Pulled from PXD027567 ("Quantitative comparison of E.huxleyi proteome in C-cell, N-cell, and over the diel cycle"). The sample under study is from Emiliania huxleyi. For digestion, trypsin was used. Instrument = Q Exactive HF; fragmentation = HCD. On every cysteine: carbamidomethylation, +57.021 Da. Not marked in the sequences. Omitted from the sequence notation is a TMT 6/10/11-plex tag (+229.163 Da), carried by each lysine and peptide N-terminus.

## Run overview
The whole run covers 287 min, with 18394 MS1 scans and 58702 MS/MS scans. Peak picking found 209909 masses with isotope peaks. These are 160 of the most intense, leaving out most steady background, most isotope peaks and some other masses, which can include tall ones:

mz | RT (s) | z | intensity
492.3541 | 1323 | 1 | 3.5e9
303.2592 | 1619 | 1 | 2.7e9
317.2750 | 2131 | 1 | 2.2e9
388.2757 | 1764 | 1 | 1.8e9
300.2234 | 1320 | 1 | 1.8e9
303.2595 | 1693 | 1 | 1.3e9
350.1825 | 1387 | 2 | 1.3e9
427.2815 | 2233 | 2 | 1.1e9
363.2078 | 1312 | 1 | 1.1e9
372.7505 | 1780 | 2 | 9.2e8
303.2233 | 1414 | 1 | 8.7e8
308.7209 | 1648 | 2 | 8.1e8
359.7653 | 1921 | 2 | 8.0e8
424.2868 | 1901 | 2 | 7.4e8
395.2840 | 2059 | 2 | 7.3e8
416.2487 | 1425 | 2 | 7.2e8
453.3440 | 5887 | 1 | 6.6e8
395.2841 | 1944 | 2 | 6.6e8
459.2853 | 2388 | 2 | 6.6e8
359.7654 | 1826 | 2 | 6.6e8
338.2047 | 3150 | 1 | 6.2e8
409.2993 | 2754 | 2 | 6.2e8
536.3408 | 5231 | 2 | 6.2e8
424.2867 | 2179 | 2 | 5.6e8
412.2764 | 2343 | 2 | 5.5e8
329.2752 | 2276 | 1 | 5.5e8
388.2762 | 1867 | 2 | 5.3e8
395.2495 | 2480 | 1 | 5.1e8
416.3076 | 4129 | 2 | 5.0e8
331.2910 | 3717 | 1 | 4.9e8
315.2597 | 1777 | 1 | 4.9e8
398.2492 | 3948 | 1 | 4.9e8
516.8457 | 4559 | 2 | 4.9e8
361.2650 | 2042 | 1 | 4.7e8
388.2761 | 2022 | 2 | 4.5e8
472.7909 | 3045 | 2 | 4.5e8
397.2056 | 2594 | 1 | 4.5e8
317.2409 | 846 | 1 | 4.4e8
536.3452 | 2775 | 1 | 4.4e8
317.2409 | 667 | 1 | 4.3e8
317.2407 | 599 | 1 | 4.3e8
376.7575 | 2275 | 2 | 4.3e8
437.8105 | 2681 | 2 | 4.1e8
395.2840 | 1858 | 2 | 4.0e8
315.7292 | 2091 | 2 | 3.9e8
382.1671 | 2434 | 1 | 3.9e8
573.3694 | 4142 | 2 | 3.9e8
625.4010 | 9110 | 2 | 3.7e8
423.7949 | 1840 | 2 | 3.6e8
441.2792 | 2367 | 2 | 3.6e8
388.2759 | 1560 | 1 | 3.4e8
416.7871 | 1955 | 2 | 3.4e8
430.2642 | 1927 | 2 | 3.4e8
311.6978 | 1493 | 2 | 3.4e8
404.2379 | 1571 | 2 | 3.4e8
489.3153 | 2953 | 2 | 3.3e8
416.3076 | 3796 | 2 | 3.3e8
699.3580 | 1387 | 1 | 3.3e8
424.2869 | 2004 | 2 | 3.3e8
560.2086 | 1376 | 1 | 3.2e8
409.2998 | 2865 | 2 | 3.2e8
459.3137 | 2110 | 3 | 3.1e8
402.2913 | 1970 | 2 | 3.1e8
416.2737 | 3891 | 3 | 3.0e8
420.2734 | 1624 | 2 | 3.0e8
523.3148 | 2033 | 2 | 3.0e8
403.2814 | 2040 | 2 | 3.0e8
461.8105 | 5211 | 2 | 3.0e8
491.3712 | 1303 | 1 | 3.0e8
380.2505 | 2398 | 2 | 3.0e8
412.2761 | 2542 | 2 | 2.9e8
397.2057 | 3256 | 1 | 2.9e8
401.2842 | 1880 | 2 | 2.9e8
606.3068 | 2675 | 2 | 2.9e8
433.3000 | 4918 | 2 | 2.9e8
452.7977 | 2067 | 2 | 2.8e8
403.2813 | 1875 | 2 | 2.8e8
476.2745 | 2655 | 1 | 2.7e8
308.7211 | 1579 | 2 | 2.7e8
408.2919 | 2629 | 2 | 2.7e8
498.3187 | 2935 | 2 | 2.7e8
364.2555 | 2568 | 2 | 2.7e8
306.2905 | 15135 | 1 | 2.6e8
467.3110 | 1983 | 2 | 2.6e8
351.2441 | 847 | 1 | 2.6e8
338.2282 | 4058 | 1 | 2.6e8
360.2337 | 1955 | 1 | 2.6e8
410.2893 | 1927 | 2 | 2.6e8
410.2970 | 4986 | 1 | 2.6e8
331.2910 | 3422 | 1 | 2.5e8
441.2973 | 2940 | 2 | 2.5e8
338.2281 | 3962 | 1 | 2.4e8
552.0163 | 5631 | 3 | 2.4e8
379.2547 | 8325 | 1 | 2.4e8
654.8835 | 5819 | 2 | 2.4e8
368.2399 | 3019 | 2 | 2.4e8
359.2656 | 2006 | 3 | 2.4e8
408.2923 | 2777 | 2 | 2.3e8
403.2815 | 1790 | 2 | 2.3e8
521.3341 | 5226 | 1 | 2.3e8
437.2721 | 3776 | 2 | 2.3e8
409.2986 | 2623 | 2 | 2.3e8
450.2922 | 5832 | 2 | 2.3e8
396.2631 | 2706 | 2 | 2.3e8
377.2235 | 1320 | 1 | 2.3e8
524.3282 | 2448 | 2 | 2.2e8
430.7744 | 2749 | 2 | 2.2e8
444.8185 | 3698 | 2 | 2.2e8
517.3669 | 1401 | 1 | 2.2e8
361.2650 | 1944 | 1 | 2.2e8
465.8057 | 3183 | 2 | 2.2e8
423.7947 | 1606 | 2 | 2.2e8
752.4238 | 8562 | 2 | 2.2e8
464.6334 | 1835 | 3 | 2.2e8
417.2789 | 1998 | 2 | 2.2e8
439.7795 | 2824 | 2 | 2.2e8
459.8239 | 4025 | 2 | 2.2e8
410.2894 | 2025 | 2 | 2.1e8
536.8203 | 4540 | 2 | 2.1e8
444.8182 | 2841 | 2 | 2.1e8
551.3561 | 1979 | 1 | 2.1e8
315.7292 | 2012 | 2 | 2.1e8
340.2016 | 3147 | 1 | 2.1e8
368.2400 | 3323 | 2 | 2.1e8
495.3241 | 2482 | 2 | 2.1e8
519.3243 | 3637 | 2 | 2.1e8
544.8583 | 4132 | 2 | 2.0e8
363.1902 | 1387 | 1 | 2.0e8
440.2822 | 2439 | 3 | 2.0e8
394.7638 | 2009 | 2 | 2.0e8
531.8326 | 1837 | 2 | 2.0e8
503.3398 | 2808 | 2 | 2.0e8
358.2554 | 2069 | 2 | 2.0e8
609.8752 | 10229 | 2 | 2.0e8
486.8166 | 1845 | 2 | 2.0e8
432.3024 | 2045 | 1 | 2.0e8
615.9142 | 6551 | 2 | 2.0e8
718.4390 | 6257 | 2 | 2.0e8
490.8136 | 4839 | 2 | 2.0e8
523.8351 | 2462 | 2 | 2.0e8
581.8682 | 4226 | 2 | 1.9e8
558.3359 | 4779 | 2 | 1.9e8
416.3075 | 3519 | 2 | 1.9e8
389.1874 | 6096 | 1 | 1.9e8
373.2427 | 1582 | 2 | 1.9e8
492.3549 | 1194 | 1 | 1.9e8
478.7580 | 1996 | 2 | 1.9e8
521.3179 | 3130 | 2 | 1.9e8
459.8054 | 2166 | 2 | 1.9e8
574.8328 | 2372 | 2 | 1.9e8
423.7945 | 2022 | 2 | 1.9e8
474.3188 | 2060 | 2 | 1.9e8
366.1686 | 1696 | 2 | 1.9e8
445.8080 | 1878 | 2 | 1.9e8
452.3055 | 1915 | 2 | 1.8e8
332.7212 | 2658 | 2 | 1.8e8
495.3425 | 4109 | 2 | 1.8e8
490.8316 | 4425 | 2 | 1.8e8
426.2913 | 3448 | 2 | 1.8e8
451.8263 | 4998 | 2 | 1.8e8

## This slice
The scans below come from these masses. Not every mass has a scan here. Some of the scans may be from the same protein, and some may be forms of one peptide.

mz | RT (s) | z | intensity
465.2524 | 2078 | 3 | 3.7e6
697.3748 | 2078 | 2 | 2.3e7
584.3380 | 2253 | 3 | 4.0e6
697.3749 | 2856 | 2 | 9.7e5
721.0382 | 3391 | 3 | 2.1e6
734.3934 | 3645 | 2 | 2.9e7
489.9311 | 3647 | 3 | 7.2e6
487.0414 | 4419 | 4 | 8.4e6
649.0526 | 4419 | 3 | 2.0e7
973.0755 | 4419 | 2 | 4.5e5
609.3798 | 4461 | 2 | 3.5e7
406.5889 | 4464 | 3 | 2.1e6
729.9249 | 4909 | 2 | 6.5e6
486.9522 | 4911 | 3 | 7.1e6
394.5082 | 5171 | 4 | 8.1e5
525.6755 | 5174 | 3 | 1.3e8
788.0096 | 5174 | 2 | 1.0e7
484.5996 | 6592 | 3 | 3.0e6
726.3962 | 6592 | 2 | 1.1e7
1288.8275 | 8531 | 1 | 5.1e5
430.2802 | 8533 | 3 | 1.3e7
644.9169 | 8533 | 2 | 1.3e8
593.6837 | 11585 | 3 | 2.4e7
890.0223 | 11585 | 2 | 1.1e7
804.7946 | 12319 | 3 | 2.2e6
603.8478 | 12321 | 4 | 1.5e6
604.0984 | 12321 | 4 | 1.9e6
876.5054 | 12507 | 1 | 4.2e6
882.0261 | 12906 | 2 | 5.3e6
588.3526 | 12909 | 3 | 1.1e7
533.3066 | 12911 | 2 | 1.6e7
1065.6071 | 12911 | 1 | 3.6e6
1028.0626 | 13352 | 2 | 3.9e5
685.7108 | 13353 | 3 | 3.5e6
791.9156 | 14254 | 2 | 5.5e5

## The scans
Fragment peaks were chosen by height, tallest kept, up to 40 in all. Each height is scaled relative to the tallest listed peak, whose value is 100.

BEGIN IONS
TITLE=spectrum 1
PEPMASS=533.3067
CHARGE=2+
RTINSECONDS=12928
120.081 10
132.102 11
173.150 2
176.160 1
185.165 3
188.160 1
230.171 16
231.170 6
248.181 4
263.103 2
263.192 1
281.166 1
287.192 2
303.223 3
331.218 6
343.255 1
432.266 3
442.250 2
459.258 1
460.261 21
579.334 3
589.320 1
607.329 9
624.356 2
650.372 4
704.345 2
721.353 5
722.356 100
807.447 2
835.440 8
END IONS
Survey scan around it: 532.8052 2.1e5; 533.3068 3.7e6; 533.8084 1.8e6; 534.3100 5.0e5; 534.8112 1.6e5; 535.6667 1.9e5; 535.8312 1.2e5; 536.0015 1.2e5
Fragment ions: 132.102 y1, 231.170 y2, 331.218 b1, 460.261 b2, 607.329 b3, 722.356 b4, 835.440 b5, 442.250 b2-H2O, 589.320 b3-H2O, 704.345 b4-H2O, 303.223 a1, 432.266 a2, 579.334 a3, 807.447 a5, 263.103 FD internal, 120.081 F immonium, 230.171 whole tag
ID: TEFDLVL, very strong, 99%

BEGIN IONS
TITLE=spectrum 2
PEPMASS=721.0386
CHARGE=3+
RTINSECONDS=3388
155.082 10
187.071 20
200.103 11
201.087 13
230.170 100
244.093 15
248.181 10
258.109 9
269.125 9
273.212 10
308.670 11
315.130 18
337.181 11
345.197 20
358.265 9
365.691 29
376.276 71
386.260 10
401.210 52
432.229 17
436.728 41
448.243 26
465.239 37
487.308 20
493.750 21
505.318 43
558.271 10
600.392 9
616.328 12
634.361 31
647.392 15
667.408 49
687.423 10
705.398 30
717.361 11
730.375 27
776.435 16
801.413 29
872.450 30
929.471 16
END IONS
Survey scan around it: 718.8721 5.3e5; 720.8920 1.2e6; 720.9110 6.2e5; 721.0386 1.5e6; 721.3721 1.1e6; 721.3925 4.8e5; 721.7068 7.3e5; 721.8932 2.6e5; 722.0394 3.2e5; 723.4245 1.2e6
Fragment ions: 376.276 y1, 505.318 y2, 634.361 y3, 705.398 y4, 776.435 y5, 448.243 b2, 616.328 b4, 730.375 b6, 801.413 b7, 872.450 b8, 929.471 b9, 358.265 y1-H2O, 487.308 y2-H2O, 273.212 a1, 200.103 GAA internal, 244.093 GGE internal, 258.109 GEA internal, 315.130 AGGE internal, 230.170 whole tag
ID: AM(+15.99)PAGGAAGGEAGAAAAEEK, very strong, 99%

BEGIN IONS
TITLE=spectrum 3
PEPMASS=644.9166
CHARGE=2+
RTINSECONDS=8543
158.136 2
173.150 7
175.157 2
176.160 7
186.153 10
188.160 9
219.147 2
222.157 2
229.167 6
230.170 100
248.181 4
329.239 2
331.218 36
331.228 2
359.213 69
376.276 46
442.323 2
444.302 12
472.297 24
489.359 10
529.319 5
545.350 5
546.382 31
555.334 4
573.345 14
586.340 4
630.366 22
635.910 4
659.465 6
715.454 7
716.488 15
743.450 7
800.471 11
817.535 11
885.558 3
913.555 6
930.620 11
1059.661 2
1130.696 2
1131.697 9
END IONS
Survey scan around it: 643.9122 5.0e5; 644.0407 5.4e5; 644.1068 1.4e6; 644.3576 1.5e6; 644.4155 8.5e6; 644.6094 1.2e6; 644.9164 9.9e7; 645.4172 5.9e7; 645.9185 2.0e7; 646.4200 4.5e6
Fragment ions: 376.276 y1, 489.359 y2, 546.382 y3, 659.465 y4, 716.488 y5, 817.535 y6, 930.620 y7, 359.213 b1, 472.297 b2, 573.345 b3, 630.366 b4, 743.450 b5, 800.471 b6, 913.555 b7, 555.334 b3-H2O, 331.218 a1, 444.302 a2, 545.350 a3, 715.454 a5, 885.558 a7, 635.910 precursor-H2O++, 230.170 whole tag
ID: ELTGLGLK, very strong, 99%

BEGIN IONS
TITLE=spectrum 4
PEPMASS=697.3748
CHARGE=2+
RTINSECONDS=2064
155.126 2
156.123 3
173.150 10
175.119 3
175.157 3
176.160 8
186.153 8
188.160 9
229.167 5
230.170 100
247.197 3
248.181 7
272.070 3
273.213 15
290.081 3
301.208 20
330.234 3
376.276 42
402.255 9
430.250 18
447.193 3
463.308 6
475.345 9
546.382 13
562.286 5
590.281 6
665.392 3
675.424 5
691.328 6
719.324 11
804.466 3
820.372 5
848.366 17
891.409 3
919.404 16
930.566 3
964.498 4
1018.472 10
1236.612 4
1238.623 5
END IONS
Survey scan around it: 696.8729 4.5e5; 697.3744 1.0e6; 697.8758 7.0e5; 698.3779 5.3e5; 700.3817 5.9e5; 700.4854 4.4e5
Fragment ions: 376.276 y1, 475.345 y2, 546.382 y3, 675.424 y4, 804.466 y5, 964.498 y6, 301.208 b1, 430.250 b2, 590.281 b3, 719.324 b4, 848.366 b5, 919.404 b6, 1018.472 b7, 273.213 a1, 402.255 a2, 562.286 a3, 691.328 a4, 820.372 a5, 891.409 a6, 272.070 EC-H2O internal, 290.081 EC internal, 230.170 whole tag
ID: AECEEAVK, very strong, 99%

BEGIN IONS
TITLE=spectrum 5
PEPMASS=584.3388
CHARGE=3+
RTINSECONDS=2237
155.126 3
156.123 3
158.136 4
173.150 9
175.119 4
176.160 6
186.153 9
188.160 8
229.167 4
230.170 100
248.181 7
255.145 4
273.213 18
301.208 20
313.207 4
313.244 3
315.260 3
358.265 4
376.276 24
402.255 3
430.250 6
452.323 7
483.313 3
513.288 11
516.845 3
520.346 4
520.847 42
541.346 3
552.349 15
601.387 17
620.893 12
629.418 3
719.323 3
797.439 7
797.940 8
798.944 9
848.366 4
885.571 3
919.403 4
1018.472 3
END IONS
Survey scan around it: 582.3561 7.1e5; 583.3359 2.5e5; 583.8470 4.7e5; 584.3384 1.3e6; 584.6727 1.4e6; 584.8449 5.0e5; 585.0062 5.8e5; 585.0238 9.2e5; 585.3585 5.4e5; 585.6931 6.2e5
Against scan 4, this peptide measures about 357.26 Da heavier. Recurring here: scan 4's b1, b2, b4, b5, b6, b7 and y1.
Fragment ions: 376.276 y1, 452.323 y4++, 516.845 y5++, 301.208 b1, 430.250 b2, 719.323 b4, 848.366 b5, 919.403 b6, 1018.472 b7, 358.265 y1-H2O, 273.213 a1, 402.255 a2, 230.170 whole tag
ID: AECEEAVKK, very strong, 99%

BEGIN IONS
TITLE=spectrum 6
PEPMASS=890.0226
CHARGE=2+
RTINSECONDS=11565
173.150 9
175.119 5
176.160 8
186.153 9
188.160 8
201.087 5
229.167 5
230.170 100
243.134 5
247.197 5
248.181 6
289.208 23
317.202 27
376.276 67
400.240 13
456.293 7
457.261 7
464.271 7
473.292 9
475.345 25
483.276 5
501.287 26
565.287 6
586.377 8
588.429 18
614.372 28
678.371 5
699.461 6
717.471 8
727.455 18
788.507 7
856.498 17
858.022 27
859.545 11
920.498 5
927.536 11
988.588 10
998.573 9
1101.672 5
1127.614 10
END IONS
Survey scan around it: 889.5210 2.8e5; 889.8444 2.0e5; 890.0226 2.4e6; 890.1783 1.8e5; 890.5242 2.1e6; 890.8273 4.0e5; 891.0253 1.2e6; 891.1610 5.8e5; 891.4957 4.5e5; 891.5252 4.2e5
Fragment ions: 376.276 y1, 475.345 y2, 588.429 y3, 717.471 y4, 788.507 y5, 859.545 y6, 988.588 y7, 1101.672 y8, 317.202 b1, 565.287 b3, 678.371 b4, 920.498 b6, 699.461 y4-H2O, 400.240 b2-CH4SO, 501.287 b3-CH4SO, 614.372 b4-CH4SO, 727.455 b5-CH4SO, 856.498 b6-CH4SO, 927.536 b7-CH4SO, 998.573 b8-CH4SO, 1127.614 b9-CH4SO, 289.208 a1, 858.022 precursor-CH4SO++, 230.170 whole tag
ID: SM(+15.99)TLLEAAELVK, very strong, 99%

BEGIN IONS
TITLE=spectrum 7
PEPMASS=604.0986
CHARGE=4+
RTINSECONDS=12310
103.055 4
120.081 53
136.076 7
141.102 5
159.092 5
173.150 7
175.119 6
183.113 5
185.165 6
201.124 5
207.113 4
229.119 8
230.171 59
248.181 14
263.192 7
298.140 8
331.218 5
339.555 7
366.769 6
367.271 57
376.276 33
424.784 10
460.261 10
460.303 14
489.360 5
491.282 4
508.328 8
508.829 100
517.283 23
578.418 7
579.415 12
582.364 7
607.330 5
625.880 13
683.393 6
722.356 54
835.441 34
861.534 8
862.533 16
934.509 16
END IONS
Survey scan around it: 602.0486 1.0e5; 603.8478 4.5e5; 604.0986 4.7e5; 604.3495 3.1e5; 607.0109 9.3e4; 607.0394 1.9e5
Fragment ions: 376.276 y1, 367.271 y2++, 424.784 y3++, 460.303 y4++, 508.829 y5++, 339.555 y5+++, 582.364 y6++, 625.880 y7++, 683.393 y8++, 331.218 b1, 460.261 b2, 607.330 b3, 722.356 b4, 835.441 b5, 934.509 b6, 201.124 DL-CO internal, 229.119 DL internal, 120.081 F immonium, 230.171 whole tag
ID: TEFDLVLDSFPADKK selected as M+1, very strong, 99%

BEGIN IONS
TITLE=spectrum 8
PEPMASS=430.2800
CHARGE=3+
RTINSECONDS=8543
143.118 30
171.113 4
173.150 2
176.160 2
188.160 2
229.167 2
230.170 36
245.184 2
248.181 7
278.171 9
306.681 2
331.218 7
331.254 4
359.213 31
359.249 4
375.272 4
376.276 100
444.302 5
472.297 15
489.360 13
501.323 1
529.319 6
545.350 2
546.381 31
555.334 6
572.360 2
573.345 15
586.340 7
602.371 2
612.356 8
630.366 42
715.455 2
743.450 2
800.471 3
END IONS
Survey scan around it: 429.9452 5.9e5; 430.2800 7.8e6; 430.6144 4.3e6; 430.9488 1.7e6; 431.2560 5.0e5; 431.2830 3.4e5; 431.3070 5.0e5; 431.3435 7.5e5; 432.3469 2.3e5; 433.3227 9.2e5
Same neutral mass as scan 3, in a different charge state and at about the same time. Recurring here: that scan's b2, b3, b4, b5, b6, y1, y2 and y3.
Fragment ions: 376.276 y1, 489.360 y2, 245.184 y2++, 546.381 y3, 359.213 b1, 472.297 b2, 573.345 b3, 630.366 b4, 743.450 b5, 800.471 b6, 359.249 y1-NH3, 555.334 b3-H2O, 612.356 b4-H2O, 331.218 a1, 444.302 a2, 545.350 a3, 602.371 a4, 715.455 a5, 143.118 GL-CO internal, 171.113 GL internal, 230.170 whole tag
ID: ELTGLGLK, very strong, 99%

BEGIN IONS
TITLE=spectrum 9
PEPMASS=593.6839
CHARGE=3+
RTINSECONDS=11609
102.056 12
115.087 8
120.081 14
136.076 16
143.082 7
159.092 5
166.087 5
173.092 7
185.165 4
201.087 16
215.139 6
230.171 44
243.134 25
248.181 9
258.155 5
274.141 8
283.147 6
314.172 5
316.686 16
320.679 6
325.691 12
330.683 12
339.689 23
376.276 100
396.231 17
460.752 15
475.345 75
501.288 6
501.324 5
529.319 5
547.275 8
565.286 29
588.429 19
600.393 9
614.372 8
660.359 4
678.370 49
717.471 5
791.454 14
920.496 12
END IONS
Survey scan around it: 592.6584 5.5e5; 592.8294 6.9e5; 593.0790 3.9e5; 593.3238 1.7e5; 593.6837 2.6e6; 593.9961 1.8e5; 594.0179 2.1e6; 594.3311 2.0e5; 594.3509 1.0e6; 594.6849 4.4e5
The same neutral mass as scan 6, in a different charge state. Recurring here: that scan's b3, b4, b6, y1, y2, y3 and y4.
Fragment ions: 376.276 y1, 475.345 y2, 588.429 y3, 717.471 y4, 565.286 b3, 678.370 b4, 791.454 b5, 920.496 b6, 501.288 b3-CH4SO, 547.275 b3-H2O, 614.372 b4-CH4SO, 660.359 b4-H2O, 115.087 AA-CO internal, 143.082 AA internal, 173.092 EA-CO internal, 201.087 EA internal, 215.139 TL internal, 243.134 LE internal, 314.172 LEA internal, 102.056 E immonium, 230.171 whole tag
ID: SM(+15.99)TLLEAAELVK, very strong, 99%

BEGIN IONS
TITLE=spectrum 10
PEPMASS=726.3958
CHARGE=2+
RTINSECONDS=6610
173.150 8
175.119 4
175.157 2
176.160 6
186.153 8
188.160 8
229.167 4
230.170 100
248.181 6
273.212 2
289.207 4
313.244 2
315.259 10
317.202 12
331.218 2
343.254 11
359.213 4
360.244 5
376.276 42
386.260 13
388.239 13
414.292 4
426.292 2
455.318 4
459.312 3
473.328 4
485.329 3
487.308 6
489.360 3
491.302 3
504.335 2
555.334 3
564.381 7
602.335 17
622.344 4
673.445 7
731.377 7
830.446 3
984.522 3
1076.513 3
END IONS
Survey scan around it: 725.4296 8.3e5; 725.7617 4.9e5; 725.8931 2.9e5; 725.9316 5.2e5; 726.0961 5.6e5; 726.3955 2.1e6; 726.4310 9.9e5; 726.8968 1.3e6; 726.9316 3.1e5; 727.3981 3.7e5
Fragment ions: 376.276 y1, 491.302 y2, 622.344 y3, 317.202 b1, 388.239 b2, 487.308 b3, 602.335 b4, 731.377 b5, 830.446 b6, 1076.513 b8, 289.207 a1, 360.244 a2, 459.312 a3, 230.170 whole tag
ID: SAVDEVMDK, very strong, 99%

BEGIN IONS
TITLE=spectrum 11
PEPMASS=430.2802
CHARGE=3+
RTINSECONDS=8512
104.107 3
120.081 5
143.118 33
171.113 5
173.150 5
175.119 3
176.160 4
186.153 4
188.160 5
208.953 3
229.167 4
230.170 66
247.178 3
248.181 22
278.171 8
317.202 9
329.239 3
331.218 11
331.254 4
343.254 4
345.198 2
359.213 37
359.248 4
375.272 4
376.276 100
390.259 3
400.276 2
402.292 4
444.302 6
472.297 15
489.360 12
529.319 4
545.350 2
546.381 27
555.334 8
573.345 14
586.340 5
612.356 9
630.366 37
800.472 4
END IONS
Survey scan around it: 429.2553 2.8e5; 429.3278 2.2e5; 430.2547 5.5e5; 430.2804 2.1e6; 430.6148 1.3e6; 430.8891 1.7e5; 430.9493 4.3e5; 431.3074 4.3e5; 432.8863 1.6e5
Same neutral mass as scan 3, in a different charge state. The peaks in common include that scan's b1, b2, b3, b4, b6, y1, y2 and y3.
Fragment ions: 376.276 y1, 489.360 y2, 546.381 y3, 359.213 b1, 472.297 b2, 573.345 b3, 630.366 b4, 800.472 b6, 359.248 y1-NH3, 555.334 b3-H2O, 612.356 b4-H2O, 331.218 a1, 444.302 a2, 545.350 a3, 143.118 GL-CO internal, 171.113 GL internal, 230.170 whole tag
ID: ELTGLGLK, very strong, 99%

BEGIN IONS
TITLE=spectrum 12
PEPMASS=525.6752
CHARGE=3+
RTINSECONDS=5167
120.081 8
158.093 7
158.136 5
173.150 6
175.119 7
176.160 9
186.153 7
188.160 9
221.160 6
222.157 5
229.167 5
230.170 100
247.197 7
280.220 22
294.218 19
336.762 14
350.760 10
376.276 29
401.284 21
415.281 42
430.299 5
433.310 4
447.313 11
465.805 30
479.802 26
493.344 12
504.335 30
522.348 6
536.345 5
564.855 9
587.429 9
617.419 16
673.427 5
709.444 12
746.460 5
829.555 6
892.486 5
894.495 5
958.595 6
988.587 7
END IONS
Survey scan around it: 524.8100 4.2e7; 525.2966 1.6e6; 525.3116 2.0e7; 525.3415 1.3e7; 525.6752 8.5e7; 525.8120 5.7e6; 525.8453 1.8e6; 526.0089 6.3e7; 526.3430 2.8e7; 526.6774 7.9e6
Fragment ions: 376.276 y1, 447.313 y2, 504.335 y3, 617.419 y4, 746.460 y5, 988.587 y7, 587.429 b1, 294.218 b1++, 350.760 b2++, 829.555 b3, 415.281 b3++, 958.595 b4, 479.802 b4++, 536.345 b5++, 564.855 b6++, 230.170 whole tag
ID: KLEELGAK, very strong, 99%

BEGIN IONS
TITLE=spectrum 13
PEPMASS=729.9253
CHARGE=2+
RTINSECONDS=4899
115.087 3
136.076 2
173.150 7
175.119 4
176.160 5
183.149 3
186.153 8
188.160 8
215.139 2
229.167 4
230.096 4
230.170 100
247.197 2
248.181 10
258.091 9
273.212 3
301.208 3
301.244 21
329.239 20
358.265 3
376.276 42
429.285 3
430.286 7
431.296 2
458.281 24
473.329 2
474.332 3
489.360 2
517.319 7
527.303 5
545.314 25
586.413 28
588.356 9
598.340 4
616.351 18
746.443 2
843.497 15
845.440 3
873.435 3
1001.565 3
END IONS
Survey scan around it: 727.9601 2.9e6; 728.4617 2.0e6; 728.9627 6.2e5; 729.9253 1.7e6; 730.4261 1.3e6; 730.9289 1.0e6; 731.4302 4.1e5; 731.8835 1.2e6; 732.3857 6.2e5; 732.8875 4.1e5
Fragment ions: 376.276 y1, 489.360 y2, 586.413 y3, 746.443 y4, 843.497 y5, 1001.565 y7, 329.239 b1, 458.281 b2, 545.314 b3, 616.351 b4, 873.435 b6, 358.265 y1-H2O, 527.303 b3-H2O, 598.340 b4-H2O, 301.244 a1, 430.286 a2, 517.319 a3, 588.356 a4, 845.440 a6, 230.096 PC-CO internal, 258.091 PC internal, 230.170 whole tag
ID: VESAPCPIK, very strong, 99%

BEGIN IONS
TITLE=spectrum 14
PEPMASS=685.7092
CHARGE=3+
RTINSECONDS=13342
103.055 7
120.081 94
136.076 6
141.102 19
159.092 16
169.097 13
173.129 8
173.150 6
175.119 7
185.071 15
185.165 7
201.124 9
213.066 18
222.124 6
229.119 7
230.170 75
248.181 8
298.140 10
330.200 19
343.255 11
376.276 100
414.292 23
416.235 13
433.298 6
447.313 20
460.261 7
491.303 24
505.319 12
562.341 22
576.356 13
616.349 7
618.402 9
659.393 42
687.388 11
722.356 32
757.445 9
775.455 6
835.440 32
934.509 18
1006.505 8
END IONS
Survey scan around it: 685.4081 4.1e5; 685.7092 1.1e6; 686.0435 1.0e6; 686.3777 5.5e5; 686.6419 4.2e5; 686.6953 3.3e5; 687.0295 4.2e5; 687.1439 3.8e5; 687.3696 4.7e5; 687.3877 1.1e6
Relative to scan 1, the neutral mass is about 989.51 Da heavier. Recurring here: scan 1's b2, b4 and b5.
Fragment ions: 376.276 y1, 491.303 y2, 562.341 y3, 659.393 y4, 330.200 y4++, 460.261 b2, 722.356 b4, 835.440 b5, 934.509 b6, 141.102 PA-CO internal, 169.097 PA internal, 201.124 DL-CO internal, 229.119 DL internal, 120.081 F immonium, 230.170 whole tag
ID: TEFDLVLDSFPADK, very strong, 99%

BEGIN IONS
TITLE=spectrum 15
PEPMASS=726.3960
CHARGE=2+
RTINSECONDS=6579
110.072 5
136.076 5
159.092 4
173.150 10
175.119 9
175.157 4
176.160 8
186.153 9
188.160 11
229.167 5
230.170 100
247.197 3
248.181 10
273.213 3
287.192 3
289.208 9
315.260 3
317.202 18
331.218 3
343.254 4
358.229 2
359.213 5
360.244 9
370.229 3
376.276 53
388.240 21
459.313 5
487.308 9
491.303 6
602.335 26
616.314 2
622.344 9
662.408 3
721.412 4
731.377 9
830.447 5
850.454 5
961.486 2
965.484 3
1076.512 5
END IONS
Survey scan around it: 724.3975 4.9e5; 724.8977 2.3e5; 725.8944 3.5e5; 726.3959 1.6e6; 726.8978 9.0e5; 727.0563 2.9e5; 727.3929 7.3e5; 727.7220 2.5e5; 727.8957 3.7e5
Same precursor as scan 10. Recurring here: scan 10's b3, b4, b5, b6, b8, y1, y2 and y3.
Fragment ions: 376.276 y1, 491.303 y2, 622.344 y3, 721.412 y4, 850.454 y5, 965.484 y6, 317.202 b1, 388.240 b2, 487.308 b3, 602.335 b4, 731.377 b5, 830.447 b6, 961.486 b7, 1076.512 b8, 370.229 b2-H2O, 289.208 a1, 360.244 a2, 459.313 a3, 230.170 whole tag
ID: SAVDEVMDK, very strong, 99%

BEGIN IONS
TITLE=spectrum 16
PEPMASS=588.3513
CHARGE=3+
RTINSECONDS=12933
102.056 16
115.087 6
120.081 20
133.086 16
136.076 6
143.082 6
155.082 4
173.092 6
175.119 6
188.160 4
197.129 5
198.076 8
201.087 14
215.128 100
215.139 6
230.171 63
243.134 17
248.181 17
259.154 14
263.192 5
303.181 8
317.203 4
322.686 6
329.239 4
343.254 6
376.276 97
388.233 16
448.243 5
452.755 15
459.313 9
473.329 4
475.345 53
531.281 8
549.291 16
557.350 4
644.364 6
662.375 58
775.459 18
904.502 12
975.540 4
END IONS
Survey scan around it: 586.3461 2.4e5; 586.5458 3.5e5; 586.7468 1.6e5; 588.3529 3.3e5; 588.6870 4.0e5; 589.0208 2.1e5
Against scan 9, the neutral mass is about 16.00 Da lighter. Recurring here: scan 9's y1 and y2. Shifted by that mass: scan 9's b3 to 549.291, b4 to 662.375, b5 to 775.459, b6 to 904.502.
Fragment ions: 376.276 y1, 475.345 y2, 317.203 b1, 448.243 b2, 549.291 b3, 662.375 b4, 775.459 b5, 904.502 b6, 975.540 b7, 531.281 b3-H2O, 644.364 b4-H2O, 115.087 AA-CO internal, 143.082 AA internal, 173.092 EA-CO internal, 197.129 TL-H2O internal, 201.087 EA internal, 215.139 TL internal, 243.134 LE internal, 102.056 E immonium, 230.171 whole tag
ID: SMTLLEAAELVK, very strong, 99%

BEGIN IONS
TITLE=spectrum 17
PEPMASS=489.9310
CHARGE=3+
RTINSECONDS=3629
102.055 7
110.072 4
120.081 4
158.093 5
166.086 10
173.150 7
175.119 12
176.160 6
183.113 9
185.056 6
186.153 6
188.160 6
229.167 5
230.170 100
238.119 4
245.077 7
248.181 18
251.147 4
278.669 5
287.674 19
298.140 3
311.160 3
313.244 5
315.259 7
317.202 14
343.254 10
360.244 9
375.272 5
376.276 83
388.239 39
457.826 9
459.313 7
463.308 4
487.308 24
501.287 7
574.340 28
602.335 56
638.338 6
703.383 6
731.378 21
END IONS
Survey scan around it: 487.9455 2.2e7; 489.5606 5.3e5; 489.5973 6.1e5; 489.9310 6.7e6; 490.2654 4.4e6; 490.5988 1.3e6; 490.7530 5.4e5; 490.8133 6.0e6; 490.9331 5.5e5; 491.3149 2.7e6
Compared with scan 15, this peptide measures about 15.99 Da heavier. Recurring here: scan 15's b1, b2, b3, b4, b5 and y1. Shifted by that mass: scan 15's y3 to 638.338.
Fragment ions: 376.276 y1, 638.338 y3, 317.202 b1, 388.239 b2, 487.308 b3, 602.335 b4, 731.378 b5, 311.160 y3-NH3++, 360.244 a2, 459.313 a3, 574.340 a4, 703.383 a5, 245.077 DE internal, 102.055 E immonium, 230.170 whole tag
ID: SAVDEVM(+15.99)DK, very strong, 99%

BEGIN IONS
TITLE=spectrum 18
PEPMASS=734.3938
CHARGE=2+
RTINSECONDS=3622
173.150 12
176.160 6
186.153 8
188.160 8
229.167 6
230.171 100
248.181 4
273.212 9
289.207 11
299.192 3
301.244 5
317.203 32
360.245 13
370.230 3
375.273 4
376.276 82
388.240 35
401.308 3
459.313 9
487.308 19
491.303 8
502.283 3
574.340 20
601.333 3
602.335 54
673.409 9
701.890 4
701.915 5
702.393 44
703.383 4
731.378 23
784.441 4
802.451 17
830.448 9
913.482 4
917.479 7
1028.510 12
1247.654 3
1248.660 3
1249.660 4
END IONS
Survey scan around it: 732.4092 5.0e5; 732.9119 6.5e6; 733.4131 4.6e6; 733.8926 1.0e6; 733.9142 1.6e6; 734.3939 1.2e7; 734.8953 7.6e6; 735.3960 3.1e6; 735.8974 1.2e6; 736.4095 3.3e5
Same neutral mass as scan 17, in a different charge state and at about the same time. The peaks in common include scan 17's b1, b2, b3, b4, b5 and y1.
Fragment ions: 376.276 y1, 491.303 y2, 317.203 b1, 388.240 b2, 487.308 b3, 602.335 b4, 731.378 b5, 830.448 b6, 673.409 y4-CH4SO, 917.479 y6-CH4SO, 370.230 b2-H2O, 913.482 b7-CH4SO, 1028.510 b8-CH4SO, 289.207 a1, 360.245 a2, 459.313 a3, 574.340 a4, 703.383 a5, 802.451 a6, 702.393 precursor-CH4SO++, 230.171 whole tag
ID: SAVDEVM(+15.99)DK, very strong, 99%

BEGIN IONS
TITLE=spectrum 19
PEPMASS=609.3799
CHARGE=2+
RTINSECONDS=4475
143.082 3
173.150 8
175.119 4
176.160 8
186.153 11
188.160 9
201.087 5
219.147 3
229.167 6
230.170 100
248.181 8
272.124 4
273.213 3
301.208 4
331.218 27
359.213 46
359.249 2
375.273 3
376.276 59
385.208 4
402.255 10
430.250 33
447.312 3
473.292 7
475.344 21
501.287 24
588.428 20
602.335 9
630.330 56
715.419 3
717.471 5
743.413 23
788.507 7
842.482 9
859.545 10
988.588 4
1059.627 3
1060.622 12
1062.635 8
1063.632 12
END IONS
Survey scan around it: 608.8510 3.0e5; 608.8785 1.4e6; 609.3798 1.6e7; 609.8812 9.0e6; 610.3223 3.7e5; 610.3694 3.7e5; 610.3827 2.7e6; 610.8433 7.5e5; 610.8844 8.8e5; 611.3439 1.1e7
Relative to scan 16, this peptide measures about 545.29 Da lighter. Shared peaks include that scan's y1 and y2. Moved by the same mass: scan 16's b6 to 359.213 (b1 here), b7 to 430.250 (b2 here).
Fragment ions: 376.276 y1, 475.344 y2, 588.428 y3, 717.471 y4, 788.507 y5, 859.545 y6, 359.213 b1, 430.250 b2, 501.287 b3, 630.330 b4, 743.413 b5, 842.482 b6, 359.249 y1-NH3, 331.218 a1, 402.255 a2, 473.292 a3, 602.335 a4, 715.419 a5, 143.082 AA internal, 201.087 AE internal, 272.124 AAE internal, 385.208 AAEL internal, 230.170 whole tag
ID: EAAELVK, very strong, 99%

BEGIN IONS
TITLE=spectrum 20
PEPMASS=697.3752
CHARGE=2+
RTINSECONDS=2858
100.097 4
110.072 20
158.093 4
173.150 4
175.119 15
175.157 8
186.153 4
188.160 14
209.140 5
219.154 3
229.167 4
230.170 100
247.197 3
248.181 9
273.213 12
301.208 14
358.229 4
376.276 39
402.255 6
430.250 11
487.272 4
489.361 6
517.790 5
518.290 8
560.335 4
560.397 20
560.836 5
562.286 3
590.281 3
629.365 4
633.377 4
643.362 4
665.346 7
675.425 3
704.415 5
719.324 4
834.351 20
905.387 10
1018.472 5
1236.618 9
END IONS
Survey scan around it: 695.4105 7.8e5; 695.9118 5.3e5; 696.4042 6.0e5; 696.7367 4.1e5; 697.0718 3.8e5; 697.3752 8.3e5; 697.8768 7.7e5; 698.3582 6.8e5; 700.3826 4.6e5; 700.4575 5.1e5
Same precursor as scan 4, but 13 min later. Shared peaks include scan 4's b1, b2, b3, b4, b7, y1 and y4.
Fragment ions: 376.276 y1, 675.425 y4, 301.208 b1, 430.250 b2, 590.281 b3, 719.324 b4, 1018.472 b7, 273.213 a1, 402.255 a2, 562.286 a3, 230.170 whole tag
ID: AECEEAVK, strong, 95%

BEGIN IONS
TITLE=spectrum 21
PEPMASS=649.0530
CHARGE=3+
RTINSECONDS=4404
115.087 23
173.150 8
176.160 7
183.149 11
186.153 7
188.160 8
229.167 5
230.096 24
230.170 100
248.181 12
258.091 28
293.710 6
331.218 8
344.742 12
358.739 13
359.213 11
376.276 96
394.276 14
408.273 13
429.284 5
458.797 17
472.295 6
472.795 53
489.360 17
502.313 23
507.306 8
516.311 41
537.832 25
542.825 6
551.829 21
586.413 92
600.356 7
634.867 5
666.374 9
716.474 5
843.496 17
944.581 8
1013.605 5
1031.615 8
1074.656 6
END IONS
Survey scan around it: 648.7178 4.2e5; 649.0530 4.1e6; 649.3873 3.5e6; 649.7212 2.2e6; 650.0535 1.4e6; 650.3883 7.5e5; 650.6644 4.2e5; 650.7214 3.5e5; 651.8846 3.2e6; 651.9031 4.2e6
Compared with scan 13, the neutral mass is about 486.30 Da heavier. Recurring here: that scan's y1, y2, y3 and y5. Moved by the same mass: that scan's b2 to 944.581 (b4 here), b3 to 1031.615 (b5 here).
Fragment ions: 376.276 y1, 489.360 y2, 586.413 y3, 293.710 y3++, 843.496 y5, 359.213 b1, 716.474 b2, 358.739 b2++, 408.273 b3++, 944.581 b4, 472.795 b4++, 1031.615 b5, 516.311 b5++, 551.829 b6++, 600.356 b7++, 1013.605 b5-H2O, 507.306 b5-H2O++, 542.825 b6-H2O++, 331.218 a1, 230.096 PC-CO internal, 258.091 PC internal, 230.170 whole tag
ID: EKVESAPCPIK, very strong, 99%

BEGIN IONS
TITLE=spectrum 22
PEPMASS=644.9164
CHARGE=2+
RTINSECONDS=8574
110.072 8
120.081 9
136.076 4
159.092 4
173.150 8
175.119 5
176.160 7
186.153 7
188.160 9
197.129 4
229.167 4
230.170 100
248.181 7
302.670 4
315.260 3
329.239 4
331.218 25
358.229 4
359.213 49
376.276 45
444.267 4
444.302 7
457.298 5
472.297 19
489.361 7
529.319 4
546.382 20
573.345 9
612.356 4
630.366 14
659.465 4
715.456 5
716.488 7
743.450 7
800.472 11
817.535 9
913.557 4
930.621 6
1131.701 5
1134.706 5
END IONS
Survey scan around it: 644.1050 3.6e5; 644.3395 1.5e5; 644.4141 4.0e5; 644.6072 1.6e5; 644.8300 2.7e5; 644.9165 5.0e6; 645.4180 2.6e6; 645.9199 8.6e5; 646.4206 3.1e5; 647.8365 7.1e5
The same neutral mass as scan 8, at another charge. Shared peaks include that scan's b2, b3, b4, b5, b6, y1, y2 and y3.
Fragment ions: 376.276 y1, 489.361 y2, 546.382 y3, 659.465 y4, 716.488 y5, 817.535 y6, 930.621 y7, 359.213 b1, 472.297 b2, 573.345 b3, 630.366 b4, 743.450 b5, 800.472 b6, 913.557 b7, 457.298 y7-NH3++, 612.356 b4-H2O, 331.218 a1, 444.302 a2, 715.456 a5, 230.170 whole tag
ID: ELTGLGLK, very strong, 99%

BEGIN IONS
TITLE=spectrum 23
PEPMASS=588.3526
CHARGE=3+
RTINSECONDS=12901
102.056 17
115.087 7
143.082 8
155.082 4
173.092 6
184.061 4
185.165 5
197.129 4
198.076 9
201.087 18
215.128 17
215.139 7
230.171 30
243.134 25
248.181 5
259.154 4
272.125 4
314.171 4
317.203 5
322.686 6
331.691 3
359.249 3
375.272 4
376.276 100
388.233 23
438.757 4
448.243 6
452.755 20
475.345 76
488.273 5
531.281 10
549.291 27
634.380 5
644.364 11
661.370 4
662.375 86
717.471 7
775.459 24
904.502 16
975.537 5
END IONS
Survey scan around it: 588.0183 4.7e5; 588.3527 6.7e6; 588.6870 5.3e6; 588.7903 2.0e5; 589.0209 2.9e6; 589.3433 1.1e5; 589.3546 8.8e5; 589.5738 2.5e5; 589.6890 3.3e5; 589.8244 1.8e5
The same precursor as scan 16. The peaks in common include scan 16's b2, b3, b4, b5, b6, b7, y1 and y2.
Fragment ions: 376.276 y1, 475.345 y2, 717.471 y4, 317.203 b1, 448.243 b2, 549.291 b3, 662.375 b4, 775.459 b5, 904.502 b6, 975.537 b7, 359.249 y1-NH3, 531.281 b3-H2O, 644.364 b4-H2O, 634.380 a4, 115.087 AA-CO internal, 143.082 AA internal, 173.092 EA-CO internal, 197.129 TL-H2O internal, 201.087 EA internal, 215.139 TL internal, 243.134 LE internal, 272.125 EAA internal, 314.171 LEA internal, 102.056 E immonium, 230.171 whole tag
ID: SMTLLEAAELVK, very strong, 99%

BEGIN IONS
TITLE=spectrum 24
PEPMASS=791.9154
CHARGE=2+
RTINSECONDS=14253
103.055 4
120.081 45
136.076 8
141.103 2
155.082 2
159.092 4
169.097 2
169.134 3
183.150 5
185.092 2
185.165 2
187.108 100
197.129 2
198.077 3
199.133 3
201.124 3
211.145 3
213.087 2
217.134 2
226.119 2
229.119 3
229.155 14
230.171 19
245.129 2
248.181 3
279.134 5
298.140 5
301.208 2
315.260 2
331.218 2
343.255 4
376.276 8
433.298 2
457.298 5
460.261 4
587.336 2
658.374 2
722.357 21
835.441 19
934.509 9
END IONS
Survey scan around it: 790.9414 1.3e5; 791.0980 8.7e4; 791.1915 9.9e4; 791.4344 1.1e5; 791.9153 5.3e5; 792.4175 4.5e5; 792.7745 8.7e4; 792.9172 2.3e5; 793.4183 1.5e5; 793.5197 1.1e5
Compared with scan 14, the neutral mass is about 472.29 Da lighter. Shared peaks include scan 14's b2, b4, b5 and b6. Moved by the same mass: scan 14's y4 to 187.108 (y2 here).
Fragment ions: 187.108 y2, 331.218 b1, 460.261 b2, 722.357 b4, 835.441 b5, 934.509 b6, 169.097 y2-H2O, 201.124 DL-CO internal, 217.134 FP-CO internal, 229.119 DL internal, 245.129 FP internal, 120.081 F immonium, 230.171 whole tag
ID: TEFDLVLDSFPA, very strong, 99%

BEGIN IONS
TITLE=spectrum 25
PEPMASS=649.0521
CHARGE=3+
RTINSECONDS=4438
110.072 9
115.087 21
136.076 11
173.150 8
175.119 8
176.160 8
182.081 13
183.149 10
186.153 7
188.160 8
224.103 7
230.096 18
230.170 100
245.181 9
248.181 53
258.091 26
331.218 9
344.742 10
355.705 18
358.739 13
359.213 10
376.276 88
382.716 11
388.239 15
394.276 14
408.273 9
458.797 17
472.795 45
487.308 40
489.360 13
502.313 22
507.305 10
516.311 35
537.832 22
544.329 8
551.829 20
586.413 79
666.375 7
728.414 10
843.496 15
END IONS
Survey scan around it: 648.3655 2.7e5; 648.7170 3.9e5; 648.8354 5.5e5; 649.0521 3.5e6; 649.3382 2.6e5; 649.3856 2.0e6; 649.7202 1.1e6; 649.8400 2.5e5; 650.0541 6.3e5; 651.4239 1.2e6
The same precursor as scan 21. Recurring here: scan 21's b3++, b4++, b5++, b6++, y1, y2, y3 and y5.
Fragment ions: 376.276 y1, 489.360 y2, 245.181 y2++, 586.413 y3, 843.496 y5, 359.213 b1, 358.739 b2++, 408.273 b3++, 472.795 b4++, 516.311 b5++, 551.829 b6++, 507.305 b5-H2O++, 331.218 a1, 230.096 PC-CO internal, 258.091 PC internal, 230.170 whole tag
ID: EKVESAPCPIK, very strong, 99%

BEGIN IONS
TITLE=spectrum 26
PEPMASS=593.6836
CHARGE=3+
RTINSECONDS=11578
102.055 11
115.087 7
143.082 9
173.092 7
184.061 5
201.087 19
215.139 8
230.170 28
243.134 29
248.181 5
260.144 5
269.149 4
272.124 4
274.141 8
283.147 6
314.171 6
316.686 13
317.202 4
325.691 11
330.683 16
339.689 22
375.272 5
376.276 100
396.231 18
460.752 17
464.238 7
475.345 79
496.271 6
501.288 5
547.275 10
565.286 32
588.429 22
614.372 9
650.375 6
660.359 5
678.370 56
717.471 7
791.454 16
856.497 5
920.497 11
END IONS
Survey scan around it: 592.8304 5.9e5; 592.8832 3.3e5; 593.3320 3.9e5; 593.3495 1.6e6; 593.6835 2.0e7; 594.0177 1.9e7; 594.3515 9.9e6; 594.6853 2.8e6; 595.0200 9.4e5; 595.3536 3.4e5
Same precursor as scan 9. Shared peaks include that scan's b3, b4, b5, b6, y1, y2, y3 and y4.
Fragment ions: 376.276 y1, 475.345 y2, 588.429 y3, 717.471 y4, 317.202 b1, 464.238 b2, 565.286 b3, 678.370 b4, 791.454 b5, 920.497 b6, 501.288 b3-CH4SO, 547.275 b3-H2O, 614.372 b4-CH4SO, 660.359 b4-H2O, 856.497 b6-CH4SO, 650.375 a4, 115.087 AA-CO internal, 143.082 AA internal, 173.092 EA-CO internal, 201.087 EA internal, 215.139 TL internal, 243.134 LE internal, 272.124 EAA internal, 314.171 LEA internal, 102.055 E immonium, 230.170 whole tag
ID: SM(+15.99)TLLEAAELVK, very strong, 99%

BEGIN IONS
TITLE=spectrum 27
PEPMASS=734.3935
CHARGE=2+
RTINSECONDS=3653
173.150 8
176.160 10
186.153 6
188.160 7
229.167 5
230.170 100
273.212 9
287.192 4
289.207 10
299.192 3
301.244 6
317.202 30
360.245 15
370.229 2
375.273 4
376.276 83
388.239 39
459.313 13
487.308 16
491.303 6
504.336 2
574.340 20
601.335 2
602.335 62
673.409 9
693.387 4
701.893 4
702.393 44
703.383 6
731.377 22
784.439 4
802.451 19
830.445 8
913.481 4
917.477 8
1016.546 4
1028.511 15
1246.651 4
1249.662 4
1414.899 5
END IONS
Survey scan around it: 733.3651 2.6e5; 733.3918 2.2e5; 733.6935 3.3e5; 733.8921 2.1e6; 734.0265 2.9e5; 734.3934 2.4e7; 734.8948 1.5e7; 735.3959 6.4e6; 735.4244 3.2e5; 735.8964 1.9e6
Same precursor as scan 18. Shared peaks include scan 18's b1, b2, b3, b4, b5, b6, y1 and y2.
Fragment ions: 376.276 y1, 491.303 y2, 317.202 b1, 388.239 b2, 487.308 b3, 602.335 b4, 731.377 b5, 830.445 b6, 673.409 y4-CH4SO, 917.477 y6-CH4SO, 1016.546 y7-CH4SO, 370.229 b2-H2O, 913.481 b7-CH4SO, 1028.511 b8-CH4SO, 289.207 a1, 360.245 a2, 459.313 a3, 574.340 a4, 703.383 a5, 802.451 a6, 702.393 precursor-CH4SO++, 230.170 whole tag
ID: SAVDEVM(+15.99)DK, very strong, 99%

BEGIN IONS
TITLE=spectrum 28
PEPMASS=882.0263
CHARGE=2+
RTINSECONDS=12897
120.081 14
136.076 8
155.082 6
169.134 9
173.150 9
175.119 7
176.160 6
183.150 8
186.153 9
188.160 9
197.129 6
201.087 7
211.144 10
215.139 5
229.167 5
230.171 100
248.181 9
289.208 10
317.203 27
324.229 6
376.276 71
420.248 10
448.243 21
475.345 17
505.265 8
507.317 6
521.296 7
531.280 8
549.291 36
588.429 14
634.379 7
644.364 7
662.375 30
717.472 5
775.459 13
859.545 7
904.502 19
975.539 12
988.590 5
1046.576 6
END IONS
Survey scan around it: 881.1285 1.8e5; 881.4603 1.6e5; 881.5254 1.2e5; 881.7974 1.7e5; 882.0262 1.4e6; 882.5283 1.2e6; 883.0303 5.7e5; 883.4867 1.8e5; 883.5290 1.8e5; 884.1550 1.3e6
The same neutral mass as scan 23, at another charge and at about the same time. Shared peaks include scan 23's b3, b4, b5, b6, b7, y1, y2 and y4.
Fragment ions: 376.276 y1, 475.345 y2, 588.429 y3, 717.472 y4, 859.545 y6, 988.590 y7, 317.203 b1, 448.243 b2, 549.291 b3, 662.375 b4, 775.459 b5, 904.502 b6, 975.539 b7, 1046.576 b8, 531.280 b3-H2O, 644.364 b4-H2O, 289.208 a1, 420.248 a2, 521.296 a3, 634.379 a4, 197.129 TL-H2O internal, 201.087 EA internal, 215.139 TL internal, 230.171 whole tag
ID: SMTLLEAAELVK, very strong, 99%

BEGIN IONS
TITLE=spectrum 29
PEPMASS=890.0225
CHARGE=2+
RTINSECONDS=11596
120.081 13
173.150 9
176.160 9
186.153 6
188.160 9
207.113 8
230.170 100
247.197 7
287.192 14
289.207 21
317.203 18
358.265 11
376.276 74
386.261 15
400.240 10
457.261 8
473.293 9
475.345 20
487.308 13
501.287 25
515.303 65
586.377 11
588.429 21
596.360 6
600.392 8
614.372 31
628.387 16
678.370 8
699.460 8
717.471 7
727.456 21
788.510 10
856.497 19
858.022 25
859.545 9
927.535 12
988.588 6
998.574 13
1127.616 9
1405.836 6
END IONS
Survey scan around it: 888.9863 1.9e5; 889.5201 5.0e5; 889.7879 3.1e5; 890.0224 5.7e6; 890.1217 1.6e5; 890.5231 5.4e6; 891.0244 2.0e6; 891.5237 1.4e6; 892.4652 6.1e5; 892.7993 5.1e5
Same precursor as scan 6. The peaks in common include that scan's b4, y1, y2, y3, y4, y5, y6 and y7.
Fragment ions: 376.276 y1, 475.345 y2, 588.429 y3, 717.471 y4, 788.510 y5, 859.545 y6, 988.588 y7, 317.203 b1, 678.370 b4, 358.265 y1-H2O, 699.460 y4-H2O, 400.240 b2-CH4SO, 501.287 b3-CH4SO, 614.372 b4-CH4SO, 727.456 b5-CH4SO, 856.497 b6-CH4SO, 927.535 b7-CH4SO, 998.574 b8-CH4SO, 1127.616 b9-CH4SO, 289.207 a1, 858.022 precursor-CH4SO++, 230.170 whole tag
ID: SM(+15.99)TLLEAAELVK, very strong, 99%

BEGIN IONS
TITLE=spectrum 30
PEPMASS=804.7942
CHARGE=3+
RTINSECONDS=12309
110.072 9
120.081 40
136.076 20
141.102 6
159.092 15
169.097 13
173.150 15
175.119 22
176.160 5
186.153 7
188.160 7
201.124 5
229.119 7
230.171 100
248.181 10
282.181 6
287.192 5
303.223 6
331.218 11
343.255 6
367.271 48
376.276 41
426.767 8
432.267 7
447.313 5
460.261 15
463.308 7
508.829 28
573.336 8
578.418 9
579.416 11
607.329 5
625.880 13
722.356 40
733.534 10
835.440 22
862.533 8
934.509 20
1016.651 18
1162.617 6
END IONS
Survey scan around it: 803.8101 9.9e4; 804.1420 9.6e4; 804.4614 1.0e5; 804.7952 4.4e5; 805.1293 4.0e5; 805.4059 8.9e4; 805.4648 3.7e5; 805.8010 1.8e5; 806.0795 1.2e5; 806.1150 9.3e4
Relative to scan 14, the neutral mass is about 357.26 Da heavier. Shared peaks include that scan's b2, b4, b5, b6 and y1. Shifted by that mass, divided by the ion's charge: that scan's y4 to 1016.651 (y5 here), y4++ to 508.829 (y5++ here).
Fragment ions: 376.276 y1, 733.534 y2, 367.271 y2++, 1016.651 y5, 508.829 y5++, 625.880 y7++, 331.218 b1, 460.261 b2, 607.329 b3, 722.356 b4, 835.440 b5, 934.509 b6, 1162.617 b8, 303.223 a1, 432.267 a2, 141.102 PA-CO internal, 169.097 PA internal, 201.124 DL-CO internal, 229.119 DL internal, 120.081 F immonium, 230.171 whole tag
ID: TEFDLVLDSFPADKK, very strong, 99%

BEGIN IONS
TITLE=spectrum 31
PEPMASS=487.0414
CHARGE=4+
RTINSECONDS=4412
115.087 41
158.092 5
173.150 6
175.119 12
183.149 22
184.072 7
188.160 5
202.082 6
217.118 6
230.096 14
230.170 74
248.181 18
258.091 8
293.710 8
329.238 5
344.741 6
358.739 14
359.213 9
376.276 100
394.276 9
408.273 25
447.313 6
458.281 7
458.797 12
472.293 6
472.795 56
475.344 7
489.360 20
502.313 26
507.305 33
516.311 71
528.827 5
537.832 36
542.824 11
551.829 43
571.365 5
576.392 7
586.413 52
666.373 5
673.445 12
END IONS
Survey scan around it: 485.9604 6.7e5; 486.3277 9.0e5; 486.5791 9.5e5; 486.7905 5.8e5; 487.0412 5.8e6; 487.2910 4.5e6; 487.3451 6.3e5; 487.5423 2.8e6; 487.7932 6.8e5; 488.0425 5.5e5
Same neutral mass as scan 21, in a different charge state and at about the same time. The peaks in common include that scan's b3++, b4++, b5++, b6++, y1, y2, y3 and y3++.
Fragment ions: 376.276 y1, 489.360 y2, 586.413 y3, 293.710 y3++, 359.213 b1, 358.739 b2++, 408.273 b3++, 472.795 b4++, 516.311 b5++, 551.829 b6++, 507.305 b5-H2O++, 542.824 b6-H2O++, 230.096 PC-CO internal, 258.091 PC internal, 230.170 whole tag
ID: EKVESAPCPIK, very strong, 99%

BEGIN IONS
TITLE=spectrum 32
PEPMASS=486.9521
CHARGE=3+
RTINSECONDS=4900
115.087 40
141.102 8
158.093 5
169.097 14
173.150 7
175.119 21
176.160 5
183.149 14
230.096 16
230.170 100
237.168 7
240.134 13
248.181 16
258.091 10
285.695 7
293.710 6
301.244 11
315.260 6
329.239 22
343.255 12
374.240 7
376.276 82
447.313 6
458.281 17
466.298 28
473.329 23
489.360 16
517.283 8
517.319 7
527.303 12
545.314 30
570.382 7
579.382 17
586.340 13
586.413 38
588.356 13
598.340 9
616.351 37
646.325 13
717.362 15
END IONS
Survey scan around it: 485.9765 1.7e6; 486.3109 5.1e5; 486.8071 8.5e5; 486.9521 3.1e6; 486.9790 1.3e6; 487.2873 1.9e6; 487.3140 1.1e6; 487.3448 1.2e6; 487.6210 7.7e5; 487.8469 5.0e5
Same neutral mass as scan 13, in a different charge state and at about the same time. The peaks in common include that scan's b1, b2, b3, b4, y1, y2 and y3.
Fragment ions: 376.276 y1, 489.360 y2, 586.413 y3, 293.710 y3++, 329.239 b1, 458.281 b2, 545.314 b3, 616.351 b4, 527.303 b3-H2O, 598.340 b4-H2O, 301.244 a1, 517.319 a3, 588.356 a4, 230.170 whole tag
ID: VESAPCPIK, very strong, 99%

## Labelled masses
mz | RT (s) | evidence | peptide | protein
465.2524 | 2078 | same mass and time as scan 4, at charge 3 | AECEEAVK | Uncharacterized protein (R1DMT6)
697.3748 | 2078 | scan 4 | AECEEAVK | Uncharacterized protein (R1DMT6)
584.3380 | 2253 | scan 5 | AECEEAVKK | Uncharacterized protein (R1DMT6)
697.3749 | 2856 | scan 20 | AECEEAVK | Uncharacterized protein (R1DMT6)
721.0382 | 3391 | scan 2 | AM(+15.99)PAGGAAGGEAGAAAAEEK | Uncharacterized protein (R1DMT6)
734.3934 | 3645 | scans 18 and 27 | SAVDEVM(+15.99)DK | Uncharacterized protein (R1DMT6)
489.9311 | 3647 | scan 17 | SAVDEVM(+15.99)DK | Uncharacterized protein (R1DMT6)
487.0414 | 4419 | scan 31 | EKVESAPCPIK | Uncharacterized protein (R1DMT6)
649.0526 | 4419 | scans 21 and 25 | EKVESAPCPIK | Uncharacterized protein (R1DMT6)
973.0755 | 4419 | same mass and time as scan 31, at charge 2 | EKVESAPCPIK | Uncharacterized protein (R1DMT6)
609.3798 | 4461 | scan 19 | EAAELVK | Uncharacterized protein (R1DMT6)
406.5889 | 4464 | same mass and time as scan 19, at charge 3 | EAAELVK | Uncharacterized protein (R1DMT6)
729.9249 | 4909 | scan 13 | VESAPCPIK | Uncharacterized protein (R1DMT6)
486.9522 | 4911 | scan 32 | VESAPCPIK | Uncharacterized protein (R1DMT6)
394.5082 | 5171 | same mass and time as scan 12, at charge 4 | KLEELGAK | Uncharacterized protein (R1DMT6)
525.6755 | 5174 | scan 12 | KLEELGAK | Uncharacterized protein (R1DMT6)
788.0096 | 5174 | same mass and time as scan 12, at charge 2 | KLEELGAK | Uncharacterized protein (R1DMT6)
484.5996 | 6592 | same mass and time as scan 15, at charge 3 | SAVDEVMDK | Uncharacterized protein (R1DMT6)
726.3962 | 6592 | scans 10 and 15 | SAVDEVMDK | Uncharacterized protein (R1DMT6)
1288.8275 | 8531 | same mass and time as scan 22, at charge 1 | ELTGLGLK | Uncharacterized protein (R1DMT6)
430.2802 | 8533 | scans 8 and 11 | ELTGLGLK | Uncharacterized protein (R1DMT6)
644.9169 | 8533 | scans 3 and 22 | ELTGLGLK | Uncharacterized protein (R1DMT6)
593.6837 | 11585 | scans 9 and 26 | SM(+15.99)TLLEAAELVK | Uncharacterized protein (R1DMT6)
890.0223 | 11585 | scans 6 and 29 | SM(+15.99)TLLEAAELVK | Uncharacterized protein (R1DMT6)
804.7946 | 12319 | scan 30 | TEFDLVLDSFPADKK | Uncharacterized protein (R1DMT6)
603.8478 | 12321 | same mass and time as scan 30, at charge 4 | TEFDLVLDSFPADKK | Uncharacterized protein (R1DMT6)
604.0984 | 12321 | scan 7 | TEFDLVLDSFPADKK selected as M+1 | Uncharacterized protein (R1DMT6)
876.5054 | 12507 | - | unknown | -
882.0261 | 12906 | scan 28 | SMTLLEAAELVK | Uncharacterized protein (R1DMT6)
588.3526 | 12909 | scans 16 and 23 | SMTLLEAAELVK | Uncharacterized protein (R1DMT6)
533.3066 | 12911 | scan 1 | TEFDLVL | Uncharacterized protein (R1DMT6)
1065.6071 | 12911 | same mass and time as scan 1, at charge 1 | TEFDLVL | Uncharacterized protein (R1DMT6)
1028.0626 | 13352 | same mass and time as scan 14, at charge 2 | TEFDLVLDSFPADK | Uncharacterized protein (R1DMT6)
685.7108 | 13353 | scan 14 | TEFDLVLDSFPADK | Uncharacterized protein (R1DMT6)
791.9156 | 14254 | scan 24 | TEFDLVLDSFPA | Uncharacterized protein (R1DMT6)

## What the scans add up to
- Scans 1, 2, 3, 4, 5, 6, 7, 8, 9, 10, 11, 12, 13, 14, 15, 16, 17, 18, 19, 20, 21, 22, 23, 24, 25, 26, 27, 28, 29, 30, 31 and 32: 14 peptides of Uncharacterized protein (EMIHUDRAFT_415031, R1DMT6). These scans cover residues 33-41, 44-55, 76-110, 119-126, 130-140 and 146-161 of its 165 residues.